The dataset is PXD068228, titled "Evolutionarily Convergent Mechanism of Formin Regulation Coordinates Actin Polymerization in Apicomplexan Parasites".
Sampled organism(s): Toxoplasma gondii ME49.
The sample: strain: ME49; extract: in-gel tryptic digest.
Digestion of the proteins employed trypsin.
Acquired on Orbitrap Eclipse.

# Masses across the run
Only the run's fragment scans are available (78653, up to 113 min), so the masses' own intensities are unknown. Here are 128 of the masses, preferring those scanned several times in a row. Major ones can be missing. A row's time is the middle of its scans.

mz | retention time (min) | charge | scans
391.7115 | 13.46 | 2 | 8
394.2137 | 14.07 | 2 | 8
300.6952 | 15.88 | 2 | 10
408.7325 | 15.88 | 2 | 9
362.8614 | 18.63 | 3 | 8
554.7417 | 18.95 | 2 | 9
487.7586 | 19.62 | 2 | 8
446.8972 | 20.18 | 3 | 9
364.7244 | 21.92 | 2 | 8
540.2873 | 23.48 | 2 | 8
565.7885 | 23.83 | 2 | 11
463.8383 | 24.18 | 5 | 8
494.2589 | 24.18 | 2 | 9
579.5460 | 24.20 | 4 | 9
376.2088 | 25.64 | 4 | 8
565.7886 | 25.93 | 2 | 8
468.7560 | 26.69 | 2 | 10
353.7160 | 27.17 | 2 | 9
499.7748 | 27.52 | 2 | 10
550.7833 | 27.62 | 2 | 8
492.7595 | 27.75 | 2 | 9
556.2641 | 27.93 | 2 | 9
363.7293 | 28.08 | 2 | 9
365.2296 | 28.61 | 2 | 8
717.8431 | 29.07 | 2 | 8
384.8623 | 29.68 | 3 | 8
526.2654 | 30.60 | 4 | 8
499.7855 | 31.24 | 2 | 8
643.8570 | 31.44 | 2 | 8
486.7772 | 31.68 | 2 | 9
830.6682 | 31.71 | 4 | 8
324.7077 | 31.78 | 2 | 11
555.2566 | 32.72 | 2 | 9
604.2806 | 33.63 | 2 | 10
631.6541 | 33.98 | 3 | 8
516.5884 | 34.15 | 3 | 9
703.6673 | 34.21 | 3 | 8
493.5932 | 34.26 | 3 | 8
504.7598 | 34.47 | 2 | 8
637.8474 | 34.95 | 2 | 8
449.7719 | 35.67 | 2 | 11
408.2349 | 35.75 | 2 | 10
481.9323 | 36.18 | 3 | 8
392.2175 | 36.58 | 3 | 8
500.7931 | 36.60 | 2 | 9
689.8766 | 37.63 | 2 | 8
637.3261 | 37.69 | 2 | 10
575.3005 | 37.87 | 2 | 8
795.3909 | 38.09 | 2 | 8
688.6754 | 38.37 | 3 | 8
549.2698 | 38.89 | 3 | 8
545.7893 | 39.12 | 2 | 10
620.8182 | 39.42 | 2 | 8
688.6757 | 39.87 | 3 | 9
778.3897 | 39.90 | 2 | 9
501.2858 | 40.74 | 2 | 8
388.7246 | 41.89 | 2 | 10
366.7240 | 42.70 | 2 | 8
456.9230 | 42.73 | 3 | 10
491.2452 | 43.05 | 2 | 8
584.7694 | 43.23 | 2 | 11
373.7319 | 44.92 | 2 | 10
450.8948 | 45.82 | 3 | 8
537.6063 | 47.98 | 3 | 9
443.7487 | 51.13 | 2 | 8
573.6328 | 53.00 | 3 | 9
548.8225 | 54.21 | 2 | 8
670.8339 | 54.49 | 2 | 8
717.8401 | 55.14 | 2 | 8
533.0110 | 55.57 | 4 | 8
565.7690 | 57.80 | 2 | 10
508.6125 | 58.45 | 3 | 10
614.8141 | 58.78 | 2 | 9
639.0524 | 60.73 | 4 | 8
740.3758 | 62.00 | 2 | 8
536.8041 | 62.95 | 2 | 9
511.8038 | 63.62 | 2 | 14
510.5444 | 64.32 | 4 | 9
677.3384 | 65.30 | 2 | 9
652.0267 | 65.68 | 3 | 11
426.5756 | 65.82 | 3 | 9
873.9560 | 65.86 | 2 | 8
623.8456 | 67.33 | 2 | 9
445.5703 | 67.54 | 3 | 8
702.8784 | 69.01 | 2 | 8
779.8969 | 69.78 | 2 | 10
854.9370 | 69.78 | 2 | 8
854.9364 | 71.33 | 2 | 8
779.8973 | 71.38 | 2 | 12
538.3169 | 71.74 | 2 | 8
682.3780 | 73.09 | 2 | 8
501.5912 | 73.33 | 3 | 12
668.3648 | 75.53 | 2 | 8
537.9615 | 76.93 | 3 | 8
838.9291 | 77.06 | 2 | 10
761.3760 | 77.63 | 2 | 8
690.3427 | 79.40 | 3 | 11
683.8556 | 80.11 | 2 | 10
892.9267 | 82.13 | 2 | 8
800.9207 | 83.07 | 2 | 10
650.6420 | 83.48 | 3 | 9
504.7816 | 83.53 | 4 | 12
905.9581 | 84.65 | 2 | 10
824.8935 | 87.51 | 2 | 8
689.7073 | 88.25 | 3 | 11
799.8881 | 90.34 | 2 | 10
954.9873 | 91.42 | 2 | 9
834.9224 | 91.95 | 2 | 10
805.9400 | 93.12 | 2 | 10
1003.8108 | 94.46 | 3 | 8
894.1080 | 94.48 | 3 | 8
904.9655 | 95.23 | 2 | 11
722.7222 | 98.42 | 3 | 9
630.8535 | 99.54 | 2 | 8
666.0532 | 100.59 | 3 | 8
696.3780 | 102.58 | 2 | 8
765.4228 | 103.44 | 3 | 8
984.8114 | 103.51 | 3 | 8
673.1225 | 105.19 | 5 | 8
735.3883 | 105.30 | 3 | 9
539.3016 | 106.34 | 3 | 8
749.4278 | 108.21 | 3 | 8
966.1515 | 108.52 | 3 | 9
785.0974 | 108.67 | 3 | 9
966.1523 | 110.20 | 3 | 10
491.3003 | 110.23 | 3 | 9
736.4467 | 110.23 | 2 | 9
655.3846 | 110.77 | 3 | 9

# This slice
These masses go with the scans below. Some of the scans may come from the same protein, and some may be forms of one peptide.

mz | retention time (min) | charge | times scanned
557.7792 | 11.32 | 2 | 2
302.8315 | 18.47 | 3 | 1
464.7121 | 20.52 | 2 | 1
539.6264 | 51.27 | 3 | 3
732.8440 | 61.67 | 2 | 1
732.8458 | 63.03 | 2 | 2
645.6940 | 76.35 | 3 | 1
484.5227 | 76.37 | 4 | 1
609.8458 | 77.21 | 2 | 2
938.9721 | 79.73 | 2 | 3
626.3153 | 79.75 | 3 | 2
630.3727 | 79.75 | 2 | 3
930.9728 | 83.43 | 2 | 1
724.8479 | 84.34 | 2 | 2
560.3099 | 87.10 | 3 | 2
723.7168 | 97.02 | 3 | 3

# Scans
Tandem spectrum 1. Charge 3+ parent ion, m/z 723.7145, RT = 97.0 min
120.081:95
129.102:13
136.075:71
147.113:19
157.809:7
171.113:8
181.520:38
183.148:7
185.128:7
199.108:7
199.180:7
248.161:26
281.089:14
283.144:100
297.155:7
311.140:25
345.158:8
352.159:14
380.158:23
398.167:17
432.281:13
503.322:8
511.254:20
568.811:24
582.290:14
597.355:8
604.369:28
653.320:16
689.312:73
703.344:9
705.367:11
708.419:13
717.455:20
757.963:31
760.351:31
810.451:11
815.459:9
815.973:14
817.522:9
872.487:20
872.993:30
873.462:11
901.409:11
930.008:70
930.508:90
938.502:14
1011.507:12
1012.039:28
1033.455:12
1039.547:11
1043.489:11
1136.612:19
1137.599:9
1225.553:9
Assignments: {"y1 +K": 147.113, "y2 +T": 248.161, "y4 +AL": 432.281, "y5 +A": 503.322, "y6 +T": 604.369, "y7 +L": 717.455, "y13²⁺": 708.419, "y14²⁺ +V": 757.963, "y15²⁺ +D": 815.459, "y16²⁺ +N": 872.487, "y17²⁺ +D": 930.008, "b2 +FY": 311.140, "b10": 1225.553, "y1-H2O": 129.102, "a2": 283.144, "a3": 398.167, "internal AL": 185.128, "internal PAQ": 297.155, "imm(F)": 120.081, "imm(Y)": 136.075, "y16²⁺ 13C": 872.993, "y17²⁺ 13C": 930.508}
Shortlist:
#1 FYDNDVRFPAQVLTAALTK - 0.99

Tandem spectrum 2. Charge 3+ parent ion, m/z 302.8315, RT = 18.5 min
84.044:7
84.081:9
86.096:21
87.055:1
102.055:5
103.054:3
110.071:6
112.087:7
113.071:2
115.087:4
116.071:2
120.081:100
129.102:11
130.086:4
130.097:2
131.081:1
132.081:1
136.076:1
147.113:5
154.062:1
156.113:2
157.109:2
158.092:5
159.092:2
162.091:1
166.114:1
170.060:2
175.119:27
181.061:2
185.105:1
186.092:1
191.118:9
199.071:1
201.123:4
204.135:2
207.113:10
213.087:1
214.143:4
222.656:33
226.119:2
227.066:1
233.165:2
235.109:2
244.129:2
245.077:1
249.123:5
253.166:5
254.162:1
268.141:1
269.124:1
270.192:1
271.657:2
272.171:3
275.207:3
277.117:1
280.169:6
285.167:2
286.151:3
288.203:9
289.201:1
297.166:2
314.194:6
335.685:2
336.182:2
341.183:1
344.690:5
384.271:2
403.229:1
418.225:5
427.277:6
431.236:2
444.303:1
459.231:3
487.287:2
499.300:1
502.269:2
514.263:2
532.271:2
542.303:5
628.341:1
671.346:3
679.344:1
Assignments: {"y1 +R": 175.119, "y2²⁺ +R": 166.114, "y3 +L": 444.303, "y3²⁺": 222.656, "y4²⁺ +D": 280.169, "y5²⁺ +E": 344.690, "y6²⁺ +F": 418.225, "y1-H2O": 157.109, "y1-NH3": 158.092, "y2-NH3": 314.194, "y3-NH3": 427.277, "y3-NH3²⁺": 214.143, "y4-NH3": 542.303, "y4-NH3²⁺": 271.657, "y5-NH3": 671.346, "y5-H2O²⁺": 335.685, "a2": 191.118, "internal ED-H2O": 227.066, "internal ED": 245.077, "internal FE-CO": 249.123, "internal LR": 270.192, "internal FE": 277.117, "internal EDLR": 514.263, "imm(E-H2O)": 84.044, "imm(L/I)": 86.096, "imm(E)": 102.055, "imm(R-NH3)": 112.087, "imm(F)": 120.081}
Shortlist:
#1 AFEDLRR - 0.99

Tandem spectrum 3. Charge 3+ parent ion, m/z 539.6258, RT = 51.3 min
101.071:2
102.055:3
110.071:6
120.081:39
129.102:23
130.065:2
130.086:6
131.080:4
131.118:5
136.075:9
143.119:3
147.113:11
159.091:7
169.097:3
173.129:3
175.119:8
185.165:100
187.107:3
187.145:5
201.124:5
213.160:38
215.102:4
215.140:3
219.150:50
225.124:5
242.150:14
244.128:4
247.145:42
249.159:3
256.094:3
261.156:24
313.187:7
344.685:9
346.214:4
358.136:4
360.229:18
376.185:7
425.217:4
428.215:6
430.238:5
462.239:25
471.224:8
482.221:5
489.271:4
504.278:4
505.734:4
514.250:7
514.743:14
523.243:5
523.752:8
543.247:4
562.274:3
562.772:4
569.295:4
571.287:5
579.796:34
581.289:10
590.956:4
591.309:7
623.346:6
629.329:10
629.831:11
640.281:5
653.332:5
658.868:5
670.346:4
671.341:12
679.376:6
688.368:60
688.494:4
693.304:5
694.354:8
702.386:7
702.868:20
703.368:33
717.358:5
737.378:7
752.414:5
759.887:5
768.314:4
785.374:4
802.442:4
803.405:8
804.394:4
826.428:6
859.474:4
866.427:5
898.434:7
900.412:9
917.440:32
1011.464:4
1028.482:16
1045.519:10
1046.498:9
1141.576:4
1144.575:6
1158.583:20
Assignments: {"y1 +K": 147.113, "y2 +N": 261.156, "y2²⁺": 131.080, "y3 +D": 376.185, "y4 +K": 504.278, "y5 +S": 591.309, "y6 +P": 688.368, "y6²⁺": 344.685, "y7 +D": 803.405, "y8 +N": 917.440, "y9²⁺ +Q": 523.243, "y10 +I": 1158.583, "y10²⁺": 579.796, "y11²⁺ +V": 629.329, "y12²⁺ +F": 702.868, "b2 +LV": 213.160, "b3 +F": 360.229, "y1-H2O": 129.102, "y1-NH3": 130.086, "y2-NH3": 244.128, "y6-H2O": 670.346, "y6-NH3": 671.341, "y7-H2O": 785.374, "y8-NH3": 900.412, "y9-NH3": 1028.482, "y9-H2O²⁺": 514.250, "y9-NH3²⁺": 514.743, "y10-NH3²⁺": 571.287, "y12-NH3²⁺": 694.354, "a2": 185.165, "internal VF-CO": 219.150, "internal IQ": 242.150, "internal VF": 247.145, "internal PSK": 313.187, "internal VFV": 346.214, "internal QND": 358.136, "internal DPSK": 428.215, "internal IQND": 471.224, "imm(Q)": 101.071, "imm(F)": 120.081, "y11²⁺ 13C": 629.831, "y12²⁺ 13C": 703.368}
Shortlist:
#1 LVFVIQNDPSKDNK - 0.99

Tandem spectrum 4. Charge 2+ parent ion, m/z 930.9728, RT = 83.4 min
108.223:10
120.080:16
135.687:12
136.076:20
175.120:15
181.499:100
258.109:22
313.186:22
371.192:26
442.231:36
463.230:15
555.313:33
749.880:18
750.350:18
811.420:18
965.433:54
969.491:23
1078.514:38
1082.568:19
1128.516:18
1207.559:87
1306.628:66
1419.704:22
Assignments: {"y4": 463.230, "y7 +DAT": 750.350, "y9 +TN": 965.433, "y10 +I": 1078.514, "y11 +E": 1207.559, "y12 +V": 1306.628, "y13 +L": 1419.704, "b3 +ALQ": 313.186, "b4 +E": 442.231, "b5 +L": 555.313, "internal QE": 258.109, "internal LQE": 371.192}
Shortlist:
#1 ALQELVEITNDATMANK - 0.99

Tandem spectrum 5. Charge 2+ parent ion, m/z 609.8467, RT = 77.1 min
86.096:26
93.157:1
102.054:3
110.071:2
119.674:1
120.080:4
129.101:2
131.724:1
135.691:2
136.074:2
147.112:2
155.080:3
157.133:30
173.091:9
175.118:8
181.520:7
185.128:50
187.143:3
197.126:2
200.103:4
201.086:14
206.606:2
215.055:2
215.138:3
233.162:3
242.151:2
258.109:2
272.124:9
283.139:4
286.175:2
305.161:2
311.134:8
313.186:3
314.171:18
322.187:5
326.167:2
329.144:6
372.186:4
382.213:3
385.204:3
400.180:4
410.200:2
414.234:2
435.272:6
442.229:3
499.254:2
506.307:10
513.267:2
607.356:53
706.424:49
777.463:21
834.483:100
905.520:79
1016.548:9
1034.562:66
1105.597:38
Assignments: {"y1 +R": 175.118, "y2 +F": 322.187, "y3 +L": 435.272, "y4 +A": 506.307, "y5 +T": 607.356, "y6 +V": 706.424, "y7 +A": 777.463, "y8 +G": 834.483, "y9 +A": 905.520, "y10 +E": 1034.562, "y11 +A": 1105.597, "b2 +IA": 185.128, "b3 +E": 314.171, "b4 +A": 385.204, "b5 +G": 442.229, "b6 +A": 513.267, "y2-NH3": 305.161, "y10-H2O": 1016.548, "a2": 157.133, "a3": 286.175, "a5": 414.234, "internal TA-H2O": 155.080, "internal TA": 173.091, "internal AGA": 200.103, "internal AE": 201.086, "internal EAG": 258.109, "internal AEA": 272.124, "internal AEAG": 329.144, "imm(L/I)": 86.096, "imm(E)": 102.054, "imm(F)": 120.080}
Shortlist:
#1 IAEAGAVTALFR - 0.99

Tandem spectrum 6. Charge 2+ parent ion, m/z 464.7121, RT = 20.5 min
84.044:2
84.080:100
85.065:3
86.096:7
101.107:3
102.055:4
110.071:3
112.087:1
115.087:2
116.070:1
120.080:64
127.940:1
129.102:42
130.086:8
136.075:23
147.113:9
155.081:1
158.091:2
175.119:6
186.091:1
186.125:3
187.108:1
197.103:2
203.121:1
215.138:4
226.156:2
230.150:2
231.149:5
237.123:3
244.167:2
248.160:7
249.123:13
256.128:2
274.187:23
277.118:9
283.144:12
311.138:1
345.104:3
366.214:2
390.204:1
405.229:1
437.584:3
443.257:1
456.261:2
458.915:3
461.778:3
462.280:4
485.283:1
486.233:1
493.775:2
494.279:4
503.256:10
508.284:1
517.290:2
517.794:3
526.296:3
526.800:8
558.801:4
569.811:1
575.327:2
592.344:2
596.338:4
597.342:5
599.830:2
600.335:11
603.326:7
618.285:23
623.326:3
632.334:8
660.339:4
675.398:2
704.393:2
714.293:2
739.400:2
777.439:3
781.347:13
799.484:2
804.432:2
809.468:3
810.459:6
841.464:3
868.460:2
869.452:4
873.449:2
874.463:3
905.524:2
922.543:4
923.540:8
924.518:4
Assignments: {"y1 +R": 175.119, "y2 +V": 274.187, "y4 +ND": 503.256, "y5 +D": 618.285, "y6 +Y": 781.347, "b2 +FY": 311.138, "y1-NH3": 158.091, "y4-NH3": 486.233, "a2": 283.144, "internal DND": 345.104, "imm(R-NH3)": 112.087, "imm(F)": 120.080, "imm(Y)": 136.075}
Shortlist:
#1 FYDNDVR - 0.98

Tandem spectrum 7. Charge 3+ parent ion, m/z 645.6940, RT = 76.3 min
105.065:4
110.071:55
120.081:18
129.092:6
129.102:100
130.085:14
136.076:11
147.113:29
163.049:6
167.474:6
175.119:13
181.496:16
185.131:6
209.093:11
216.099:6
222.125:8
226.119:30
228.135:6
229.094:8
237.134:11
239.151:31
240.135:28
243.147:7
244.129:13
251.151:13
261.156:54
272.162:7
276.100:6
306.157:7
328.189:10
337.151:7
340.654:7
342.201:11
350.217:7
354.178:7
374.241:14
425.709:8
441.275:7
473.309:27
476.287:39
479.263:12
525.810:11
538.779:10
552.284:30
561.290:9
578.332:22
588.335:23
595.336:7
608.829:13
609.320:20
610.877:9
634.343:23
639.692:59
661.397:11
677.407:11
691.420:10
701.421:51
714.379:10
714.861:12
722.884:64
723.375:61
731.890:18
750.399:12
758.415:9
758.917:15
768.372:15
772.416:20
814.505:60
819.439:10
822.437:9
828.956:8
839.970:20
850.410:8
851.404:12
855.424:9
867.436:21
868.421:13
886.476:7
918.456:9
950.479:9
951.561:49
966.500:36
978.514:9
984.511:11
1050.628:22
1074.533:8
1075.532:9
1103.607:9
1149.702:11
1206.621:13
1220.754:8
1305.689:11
Assignments: {"y1 +K": 147.113, "y2 +N": 261.156, "y3 +L": 374.241, "y4 +V": 473.309, "y5 +D": 588.335, "y6 +L": 701.421, "y7 +L": 814.505, "y8 +H": 951.561, "y8²⁺": 476.287, "y9 +V": 1050.628, "y10 +V": 1149.702, "y11 +A": 1220.754, "y11²⁺": 610.877, "y12²⁺ +T": 661.397, "y15²⁺ +NNE": 839.970, "b9": 984.511, "b10²⁺ +H": 561.290, "b13²⁺ +LLD": 731.890, "y1-H2O": 129.102, "y1-NH3": 130.085, "y2-H2O": 243.147, "y2-NH3": 244.129, "b2-H2O": 239.151, "b2-NH3": 240.135, "b2-H2O²⁺": 120.081, "b3-NH3": 354.178, "b7-H2O": 768.372, "b8-H2O": 867.436, "b8-NH3": 868.421, "b9-H2O": 966.500, "b10-H2O²⁺": 552.284, "b11-H2O²⁺": 608.829, "b11-NH3²⁺": 609.320, "b13-H2O²⁺": 722.884, "b13-NH3²⁺": 723.375, "b14-H2O²⁺": 772.416, "b15-H2O²⁺": 828.956, "b16-NH3²⁺": 886.476, "p-H2O³⁺": 639.692, "internal LN": 228.135, "internal NN": 229.094, "internal VH": 237.134, "internal HL": 251.151, "internal TAV": 272.162, "internal LDV": 328.189, "internal LLD": 342.201, "internal VHL": 350.217, "internal LLDV": 441.275, "internal HLLD": 479.263, "imm(H)": 110.071}
Shortlist:
#1 QKNNETAVVHLLDVLNK - 0.99

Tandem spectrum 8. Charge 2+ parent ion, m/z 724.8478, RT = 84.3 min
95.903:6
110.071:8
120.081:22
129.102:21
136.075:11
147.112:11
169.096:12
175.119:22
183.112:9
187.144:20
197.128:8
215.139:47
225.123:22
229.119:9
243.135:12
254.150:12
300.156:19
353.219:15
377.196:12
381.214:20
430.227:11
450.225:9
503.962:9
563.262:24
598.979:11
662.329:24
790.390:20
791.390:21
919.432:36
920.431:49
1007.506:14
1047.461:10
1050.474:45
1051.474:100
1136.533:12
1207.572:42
Assignments: {"y1 +R": 175.119, "y3 +AM": 377.196, "y5 +AD": 563.262, "y6 +V": 662.329, "y7 +Q": 790.390, "y8 +E": 919.432, "y9 +M": 1050.474, "b2 +EL": 243.135, "b3 +G": 300.156, "b2-H2O": 225.123, "b4-H2O": 381.214, "a2": 215.139}
Shortlist:
#1 ELGVMEQVADAMR - 0.99

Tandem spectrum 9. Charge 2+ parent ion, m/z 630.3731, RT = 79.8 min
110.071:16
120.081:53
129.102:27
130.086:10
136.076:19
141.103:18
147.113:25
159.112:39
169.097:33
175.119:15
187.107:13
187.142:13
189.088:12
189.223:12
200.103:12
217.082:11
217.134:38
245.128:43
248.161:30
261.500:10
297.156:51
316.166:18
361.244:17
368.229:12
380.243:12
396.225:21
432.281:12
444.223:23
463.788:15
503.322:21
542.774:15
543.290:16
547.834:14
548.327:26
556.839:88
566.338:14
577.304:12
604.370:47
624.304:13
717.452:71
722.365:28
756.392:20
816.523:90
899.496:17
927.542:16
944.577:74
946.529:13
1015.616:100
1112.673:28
Relative to scan 1, this peptide measures about 909.39 Da lighter. Shared peaks include scan 1's y1, y2, y4, y5, y6 and y7. Moved by the same mass: scan 1's b10 to 316.166 (b3 here).
Assignments: {"y1 +K": 147.113, "y2 +T": 248.161, "y3 +L": 361.244, "y4 +A": 432.281, "y5 +A": 503.322, "y6 +T": 604.370, "y7 +L": 717.452, "y8 +V": 816.523, "y9 +Q": 944.577, "y10 +A": 1015.616, "y11 +P": 1112.673, "y11²⁺": 556.839, "b2 +FP": 245.128, "b3 +A": 316.166, "b4 +Q": 444.223, "b5 +V": 543.290, "b9": 899.496, "y1-H2O": 129.102, "y1-NH3": 130.086, "y9-NH3": 927.542, "y9-H2O²⁺": 463.788, "y11-H2O²⁺": 547.834, "y11-NH3²⁺": 548.327, "a2": 217.134, "internal PA-CO": 141.103, "internal PA": 169.097, "internal AQ": 200.103, "internal PAQ": 297.156, "internal PAQV": 396.225, "imm(F)": 120.081}
Shortlist:
#1 FPAQVLTAALTK - 0.99

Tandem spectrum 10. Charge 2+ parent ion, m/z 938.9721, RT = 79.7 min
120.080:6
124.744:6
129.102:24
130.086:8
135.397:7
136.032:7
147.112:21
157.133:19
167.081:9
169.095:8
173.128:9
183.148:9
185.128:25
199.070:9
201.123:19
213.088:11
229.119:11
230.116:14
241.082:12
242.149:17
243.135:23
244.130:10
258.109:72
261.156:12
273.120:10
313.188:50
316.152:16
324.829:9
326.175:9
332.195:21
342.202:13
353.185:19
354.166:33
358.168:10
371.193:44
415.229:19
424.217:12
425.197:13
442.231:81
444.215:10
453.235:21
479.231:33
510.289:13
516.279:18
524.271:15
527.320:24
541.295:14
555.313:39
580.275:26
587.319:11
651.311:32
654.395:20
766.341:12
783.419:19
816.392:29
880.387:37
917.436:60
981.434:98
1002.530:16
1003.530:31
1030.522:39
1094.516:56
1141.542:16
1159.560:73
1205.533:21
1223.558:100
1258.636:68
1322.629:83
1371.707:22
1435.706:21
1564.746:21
Against scan 4, this peptide measures about 16.00 Da heavier. Recurring here: scan 4's b3, b4 and b5. Shifted by that mass: that scan's y4 to 479.231, y7 to 766.341, y9 to 981.434, y10 to 1094.516, y11 to 1223.558.
Assignments: {"y1 +K": 147.112, "y2 +N": 261.156, "y3 +A": 332.195, "y4 +M(+15.99)": 479.231, "y5 +T": 580.275, "y6 +A": 651.311, "y7 +D": 766.341, "y8 +N": 880.387, "y9 +T": 981.434, "y10 +I": 1094.516, "y11 +E": 1223.558, "y12 +V": 1322.629, "y13 +L": 1435.706, "y14 +E": 1564.746, "b2 +AL": 185.128, "b3 +Q": 313.188, "b4 +E": 442.231, "b5 +L": 555.313, "b7 +VE": 783.419, "y1-H2O": 129.102, "y1-NH3": 130.086, "y2-NH3": 244.130, "y4-CH4SO": 415.229, "y5-CH4SO": 516.279, "y6-CH4SO": 587.319, "y9-CH4SO": 917.436, "y10-CH4SO": 1030.522, "y11-CH4SO": 1159.560, "y11-H2O": 1205.533, "y12-CH4SO": 1258.636, "y13-CH4SO": 1371.707, "b4-H2O": 424.217, "b4-NH3": 425.197, "a2": 157.133, "a5": 527.320, "internal VE-CO": 201.123, "internal VE": 229.119, "internal LQ": 242.149, "internal EL": 243.135, "internal QE": 258.109, "internal ELV": 342.202, "internal LQE": 371.193}
Shortlist:
#1 ALQELVEITNDATM(+15.99)ANK - 0.99

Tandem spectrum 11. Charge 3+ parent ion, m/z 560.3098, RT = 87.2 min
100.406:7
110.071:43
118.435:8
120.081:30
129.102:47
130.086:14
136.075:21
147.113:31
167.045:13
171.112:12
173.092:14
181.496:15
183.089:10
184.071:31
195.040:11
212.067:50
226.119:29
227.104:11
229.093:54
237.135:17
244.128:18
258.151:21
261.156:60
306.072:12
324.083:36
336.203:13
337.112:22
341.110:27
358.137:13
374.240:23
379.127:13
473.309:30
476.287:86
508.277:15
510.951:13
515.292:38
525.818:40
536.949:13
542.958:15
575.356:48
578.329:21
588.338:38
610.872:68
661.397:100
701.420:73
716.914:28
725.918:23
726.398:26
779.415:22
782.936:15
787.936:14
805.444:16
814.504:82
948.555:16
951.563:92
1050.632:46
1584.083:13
Against scan 7, the neutral mass is about 256.15 Da lighter. Recurring here: that scan's y5, y6, y7, y8, y8²⁺, y9, y11²⁺ and y12²⁺.
Assignments: {"y1 +K": 147.113, "y2 +N": 261.156, "y3 +L": 374.240, "y4 +V": 473.309, "y5 +D": 588.338, "y6 +L": 701.420, "y7 +L": 814.504, "y8 +H": 951.563, "y8²⁺": 476.287, "y9 +V": 1050.632, "y9²⁺": 525.818, "y10²⁺ +V": 575.356, "y11²⁺ +A": 610.872, "y12²⁺ +T": 661.397, "y13²⁺ +E": 725.918, "y14²⁺ +N": 782.936, "b2 +NN": 229.093, "b3 +E": 358.137, "y1-H2O": 129.102, "y1-NH3": 130.086, "y2-NH3": 244.128, "y13-H2O²⁺": 716.914, "b2-NH3": 212.067, "b3-NH3": 341.110, "internal AV": 171.112, "internal TA": 173.092, "internal VH": 237.135, "internal VVH": 336.203, "imm(H)": 110.071}
Shortlist:
#1 NNETAVVHLLDVLNK - 0.99

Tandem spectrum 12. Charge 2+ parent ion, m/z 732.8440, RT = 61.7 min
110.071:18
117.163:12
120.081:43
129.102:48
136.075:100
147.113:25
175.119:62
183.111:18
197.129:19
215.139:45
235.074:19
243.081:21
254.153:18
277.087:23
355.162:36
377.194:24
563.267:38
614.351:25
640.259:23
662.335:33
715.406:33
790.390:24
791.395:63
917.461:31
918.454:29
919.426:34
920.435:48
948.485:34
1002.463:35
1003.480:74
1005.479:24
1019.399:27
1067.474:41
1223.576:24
Relative to scan 8, the neutral mass is about 15.99 Da heavier. The peaks in common include that scan's y1, y3, y5, y6, y7 and y8.
Assignments: {"y1 +R": 175.119, "y3 +AM": 377.194, "y5 +AD": 563.267, "y6 +V": 662.335, "y7 +Q": 790.390, "y8 +E": 919.426, "y9-CH4SO": 1002.463, "a2": 215.139}
Shortlist:
#1 ELGVM(+15.99)EQVADAMR - 0.99

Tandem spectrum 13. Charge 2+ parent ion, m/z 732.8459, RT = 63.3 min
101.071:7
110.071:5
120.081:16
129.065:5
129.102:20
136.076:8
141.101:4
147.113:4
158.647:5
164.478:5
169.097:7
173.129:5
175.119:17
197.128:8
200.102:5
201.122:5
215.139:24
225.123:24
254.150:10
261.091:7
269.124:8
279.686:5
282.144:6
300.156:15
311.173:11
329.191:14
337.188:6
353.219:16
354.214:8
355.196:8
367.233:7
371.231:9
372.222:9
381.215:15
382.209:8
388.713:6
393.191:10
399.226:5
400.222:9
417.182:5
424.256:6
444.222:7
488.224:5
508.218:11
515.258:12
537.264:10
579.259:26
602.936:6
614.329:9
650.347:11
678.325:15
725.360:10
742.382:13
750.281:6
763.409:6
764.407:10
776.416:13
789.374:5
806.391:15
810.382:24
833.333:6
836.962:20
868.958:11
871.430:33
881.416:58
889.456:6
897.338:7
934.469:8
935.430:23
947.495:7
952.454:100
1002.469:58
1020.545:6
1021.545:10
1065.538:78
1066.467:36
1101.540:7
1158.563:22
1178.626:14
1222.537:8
Against scan 8, the neutral mass is about 16.00 Da heavier. Shared peaks include that scan's b3 and y1. Shifted by that mass: scan 8's y3 to 393.191, y5 to 579.259, y6 to 678.325, y7 to 806.391, y8 to 935.430.
Assignments: {"y1 +R": 175.119, "y3 +AM(+15.99)": 393.191, "y4 +D": 508.218, "y5 +A": 579.259, "y6 +V": 678.325, "y7 +Q": 806.391, "y8 +E": 935.430, "y9 +M": 1066.467, "y11 +GV": 1222.537, "b3 +ELG": 300.156, "b4 +V": 399.226, "y3-CH4SO": 329.191, "y4-CH4SO": 444.222, "y5-CH4SO": 515.258, "y6-CH4SO": 614.329, "y7-CH4SO": 742.382, "y8-CH4SO": 871.430, "y9-CH4SO": 1002.469, "y10-CH4SO": 1101.540, "y11-CH4SO": 1158.563, "b2-H2O": 225.123, "b3-H2O": 282.144, "b4-H2O": 381.215, "a2": 215.139, "a4": 371.231, "internal GVME": 417.182, "imm(Q)": 101.071}
Shortlist:
#1 ELGVMEQVADAM(+15.99)R - 0.99

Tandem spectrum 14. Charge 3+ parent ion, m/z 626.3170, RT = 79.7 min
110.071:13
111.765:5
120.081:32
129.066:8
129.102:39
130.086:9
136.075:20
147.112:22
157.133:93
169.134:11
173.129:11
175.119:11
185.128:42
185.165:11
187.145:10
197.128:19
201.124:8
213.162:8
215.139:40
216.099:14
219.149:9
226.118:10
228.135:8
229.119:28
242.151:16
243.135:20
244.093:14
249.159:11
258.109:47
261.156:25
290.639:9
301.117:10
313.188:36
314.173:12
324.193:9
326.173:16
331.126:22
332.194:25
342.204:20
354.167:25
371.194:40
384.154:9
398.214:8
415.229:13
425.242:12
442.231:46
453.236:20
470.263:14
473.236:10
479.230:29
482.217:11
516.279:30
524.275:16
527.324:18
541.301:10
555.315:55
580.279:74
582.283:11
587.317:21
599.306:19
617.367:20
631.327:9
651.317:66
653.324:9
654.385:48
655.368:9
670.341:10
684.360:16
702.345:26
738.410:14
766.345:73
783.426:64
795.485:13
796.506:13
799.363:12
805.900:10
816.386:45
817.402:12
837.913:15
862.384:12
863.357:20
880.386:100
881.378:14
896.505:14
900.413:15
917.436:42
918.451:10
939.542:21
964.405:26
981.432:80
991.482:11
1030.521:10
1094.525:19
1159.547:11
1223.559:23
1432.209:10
The same neutral mass as scan 10, at another charge and at about the same time. Shared peaks include that scan's y4, y5, y6, y7, y8, y9, y10 and y11.
Assignments: {"y1 +K": 147.112, "y2 +N": 261.156, "y3 +A": 332.194, "y4 +M(+15.99)": 479.230, "y5 +T": 580.279, "y5²⁺": 290.639, "y6 +A": 651.317, "y7 +D": 766.345, "y8 +N": 880.386, "y9 +T": 981.432, "y10 +I": 1094.525, "y11 +E": 1223.559, "b2 +AL": 185.128, "b3 +Q": 313.188, "b4 +E": 442.231, "b5 +L": 555.315, "b6 +V": 654.385, "b7 +E": 783.426, "b8 +I": 896.505, "y1-H2O": 129.102, "y1-NH3": 130.086, "y4-CH4SO": 415.229, "y5-CH4SO": 516.279, "y6-CH4SO": 587.317, "y7-CH4SO": 702.345, "y8-CH4SO": 816.386, "y8-H2O": 862.384, "y8-NH3": 863.357, "y9-CH4SO": 917.436, "y9-NH3": 964.405, "y9-H2O²⁺": 482.217, "y10-CH4SO": 1030.521, "y15-H2O²⁺": 837.913, "a2": 157.133, "a5": 527.324, "internal LV-CO": 185.165, "internal IT-CO": 187.145, "internal IT-H2O": 197.128, "internal VE-CO": 201.124, "internal LV": 213.162, "internal IT": 215.139, "internal TN": 216.099, "internal VE": 229.119, "internal LQ": 242.151, "internal EL": 243.135, "internal QE": 258.109, "internal NDA": 301.117, "internal ELV-H2O": 324.193, "internal TND": 331.126, "internal ELV": 342.204, "internal LQE": 371.194, "internal QELV": 470.263}
Shortlist:
#1 ALQELVEITNDATM(+15.99)ANK - 0.99

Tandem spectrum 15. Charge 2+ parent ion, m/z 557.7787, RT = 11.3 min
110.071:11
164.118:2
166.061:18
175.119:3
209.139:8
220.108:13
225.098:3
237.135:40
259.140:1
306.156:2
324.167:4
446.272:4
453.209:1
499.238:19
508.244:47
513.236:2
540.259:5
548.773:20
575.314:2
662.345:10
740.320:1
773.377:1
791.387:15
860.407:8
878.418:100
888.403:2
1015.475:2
Assignments: {"y1 +R": 175.119, "y4 +AVT": 446.272, "y5 +E": 575.314, "y6 +S": 662.345, "y7 +E": 791.387, "y8 +S": 878.418, "y9 +H": 1015.475, "y9²⁺": 508.244, "b2 +VH": 237.135, "b3 +S": 324.167, "b4 +E": 453.209, "b7 +SEA": 740.320, "y2-NH3": 259.140, "y7-H2O": 773.377, "y8-H2O": 860.407, "y9-H2O²⁺": 499.238, "b3-H2O": 306.156, "a2": 209.139, "p-H2O²⁺": 548.773, "internal HS": 225.098, "imm(H)": 110.071}
Shortlist:
#1 VHSESEAVTR - 0.99

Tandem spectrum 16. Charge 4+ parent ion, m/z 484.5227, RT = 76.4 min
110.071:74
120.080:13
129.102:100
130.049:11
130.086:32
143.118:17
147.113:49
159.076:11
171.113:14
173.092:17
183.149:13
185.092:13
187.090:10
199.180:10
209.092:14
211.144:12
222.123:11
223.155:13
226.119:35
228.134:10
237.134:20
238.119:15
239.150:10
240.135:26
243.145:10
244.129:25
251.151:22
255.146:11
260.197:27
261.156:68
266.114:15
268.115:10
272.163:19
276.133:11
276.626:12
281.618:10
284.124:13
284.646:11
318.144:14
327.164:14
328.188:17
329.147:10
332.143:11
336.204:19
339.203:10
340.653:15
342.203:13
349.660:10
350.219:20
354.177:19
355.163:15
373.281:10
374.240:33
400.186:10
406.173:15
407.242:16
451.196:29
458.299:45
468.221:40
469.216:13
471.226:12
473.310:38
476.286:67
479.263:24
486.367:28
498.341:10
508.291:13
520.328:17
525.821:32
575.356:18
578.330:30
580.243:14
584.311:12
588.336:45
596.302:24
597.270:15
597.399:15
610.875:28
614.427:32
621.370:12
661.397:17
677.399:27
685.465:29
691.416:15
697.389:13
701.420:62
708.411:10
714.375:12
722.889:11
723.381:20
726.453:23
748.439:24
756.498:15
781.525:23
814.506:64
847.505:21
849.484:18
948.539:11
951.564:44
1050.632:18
The same neutral mass as scan 7, at another charge and at about the same time. Recurring here: that scan's y5, y6, y7, y8, y8²⁺, y9, y11²⁺ and y12²⁺.
Assignments: {"y1 +K": 147.113, "y2 +N": 261.156, "y3 +L": 374.240, "y4 +V": 473.310, "y5 +D": 588.336, "y6 +L": 701.420, "y7 +L": 814.506, "y8 +H": 951.564, "y8²⁺": 476.286, "y9 +V": 1050.632, "y9²⁺": 525.821, "y10²⁺ +V": 575.356, "y11²⁺ +A": 610.875, "y12²⁺ +T": 661.397, "y1-H2O": 129.102, "y1-NH3": 130.086, "y2-H2O": 243.145, "y2-NH3": 244.129, "b2-H2O": 239.150, "b2-NH3": 240.135, "b2-H2O²⁺": 120.080, "b3-NH3": 354.177, "b4-NH3": 468.221, "b5-NH3": 597.270, "b6-NH3²⁺": 349.660, "b13-H2O²⁺": 722.889, "b13-NH3²⁺": 723.381, "internal AV-CO": 143.118, "internal AV": 171.113, "internal TA": 173.092, "internal HL-CO": 223.155, "internal LN": 228.134, "internal VH": 237.134, "internal HL": 251.151, "internal TAV": 272.163, "internal LDV": 328.188, "internal VVH": 336.204, "internal LLD": 342.203, "internal VHL": 350.219, "internal AVVH": 407.242, "internal HLLD": 479.263, "imm(H)": 110.071}
Shortlist:
#1 QKNNETAVVHLLDVLNK - 0.99

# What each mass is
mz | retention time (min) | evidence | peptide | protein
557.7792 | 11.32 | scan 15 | VHSESEAVTR | Anonymous antigen-1, putative (S8ERI9)
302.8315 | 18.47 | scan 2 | AFEDLRR | Anonymous antigen-1, putative (S8ERI9)
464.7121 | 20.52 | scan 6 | FYDNDVR | Anonymous antigen-1, putative (S8ERI9)
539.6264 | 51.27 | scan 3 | LVFVIQNDPSKDNK | Anonymous antigen-1, putative (S8ERI9)
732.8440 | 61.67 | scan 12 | ELGVM(+15.99)EQVADAMR | Anonymous antigen-1, putative (S8ERI9)
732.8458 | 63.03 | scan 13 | ELGVMEQVADAM(+15.99)R | Anonymous antigen-1, putative (S8ERI9)
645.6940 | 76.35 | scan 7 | QKNNETAVVHLLDVLNK | Anonymous antigen-1, putative (S8ERI9)
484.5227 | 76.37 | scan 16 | QKNNETAVVHLLDVLNK | Anonymous antigen-1, putative (S8ERI9)
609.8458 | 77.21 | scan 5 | IAEAGAVTALFR | Anonymous antigen-1, putative (S8ERI9)
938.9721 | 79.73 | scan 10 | ALQELVEITNDATM(+15.99)ANK | Anonymous antigen-1, putative (S8ERI9)
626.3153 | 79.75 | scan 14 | ALQELVEITNDATM(+15.99)ANK | Anonymous antigen-1, putative (S8ERI9)
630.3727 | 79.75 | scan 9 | FPAQVLTAALTK | Anonymous antigen-1, putative (S8ERI9)
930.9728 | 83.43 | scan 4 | ALQELVEITNDATMANK | Anonymous antigen-1, putative (S8ERI9)
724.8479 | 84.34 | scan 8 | ELGVMEQVADAMR | Anonymous antigen-1, putative (S8ERI9)
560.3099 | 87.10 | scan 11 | NNETAVVHLLDVLNK | Anonymous antigen-1, putative (S8ERI9)
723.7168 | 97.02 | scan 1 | FYDNDVRFPAQVLTAALTK | Anonymous antigen-1, putative (S8ERI9)

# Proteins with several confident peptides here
- Scans 1, 2, 3, 4, 5, 6, 7, 8, 9, 10, 11, 12, 13, 14, 15 and 16: 11 peptides of Anonymous antigen-1, putative (TGME49_312630, S8ERI9). These scans cover residues 1042-1055, 1061-1089, 1113-1155 and 1167-1189 of its 2639 residues.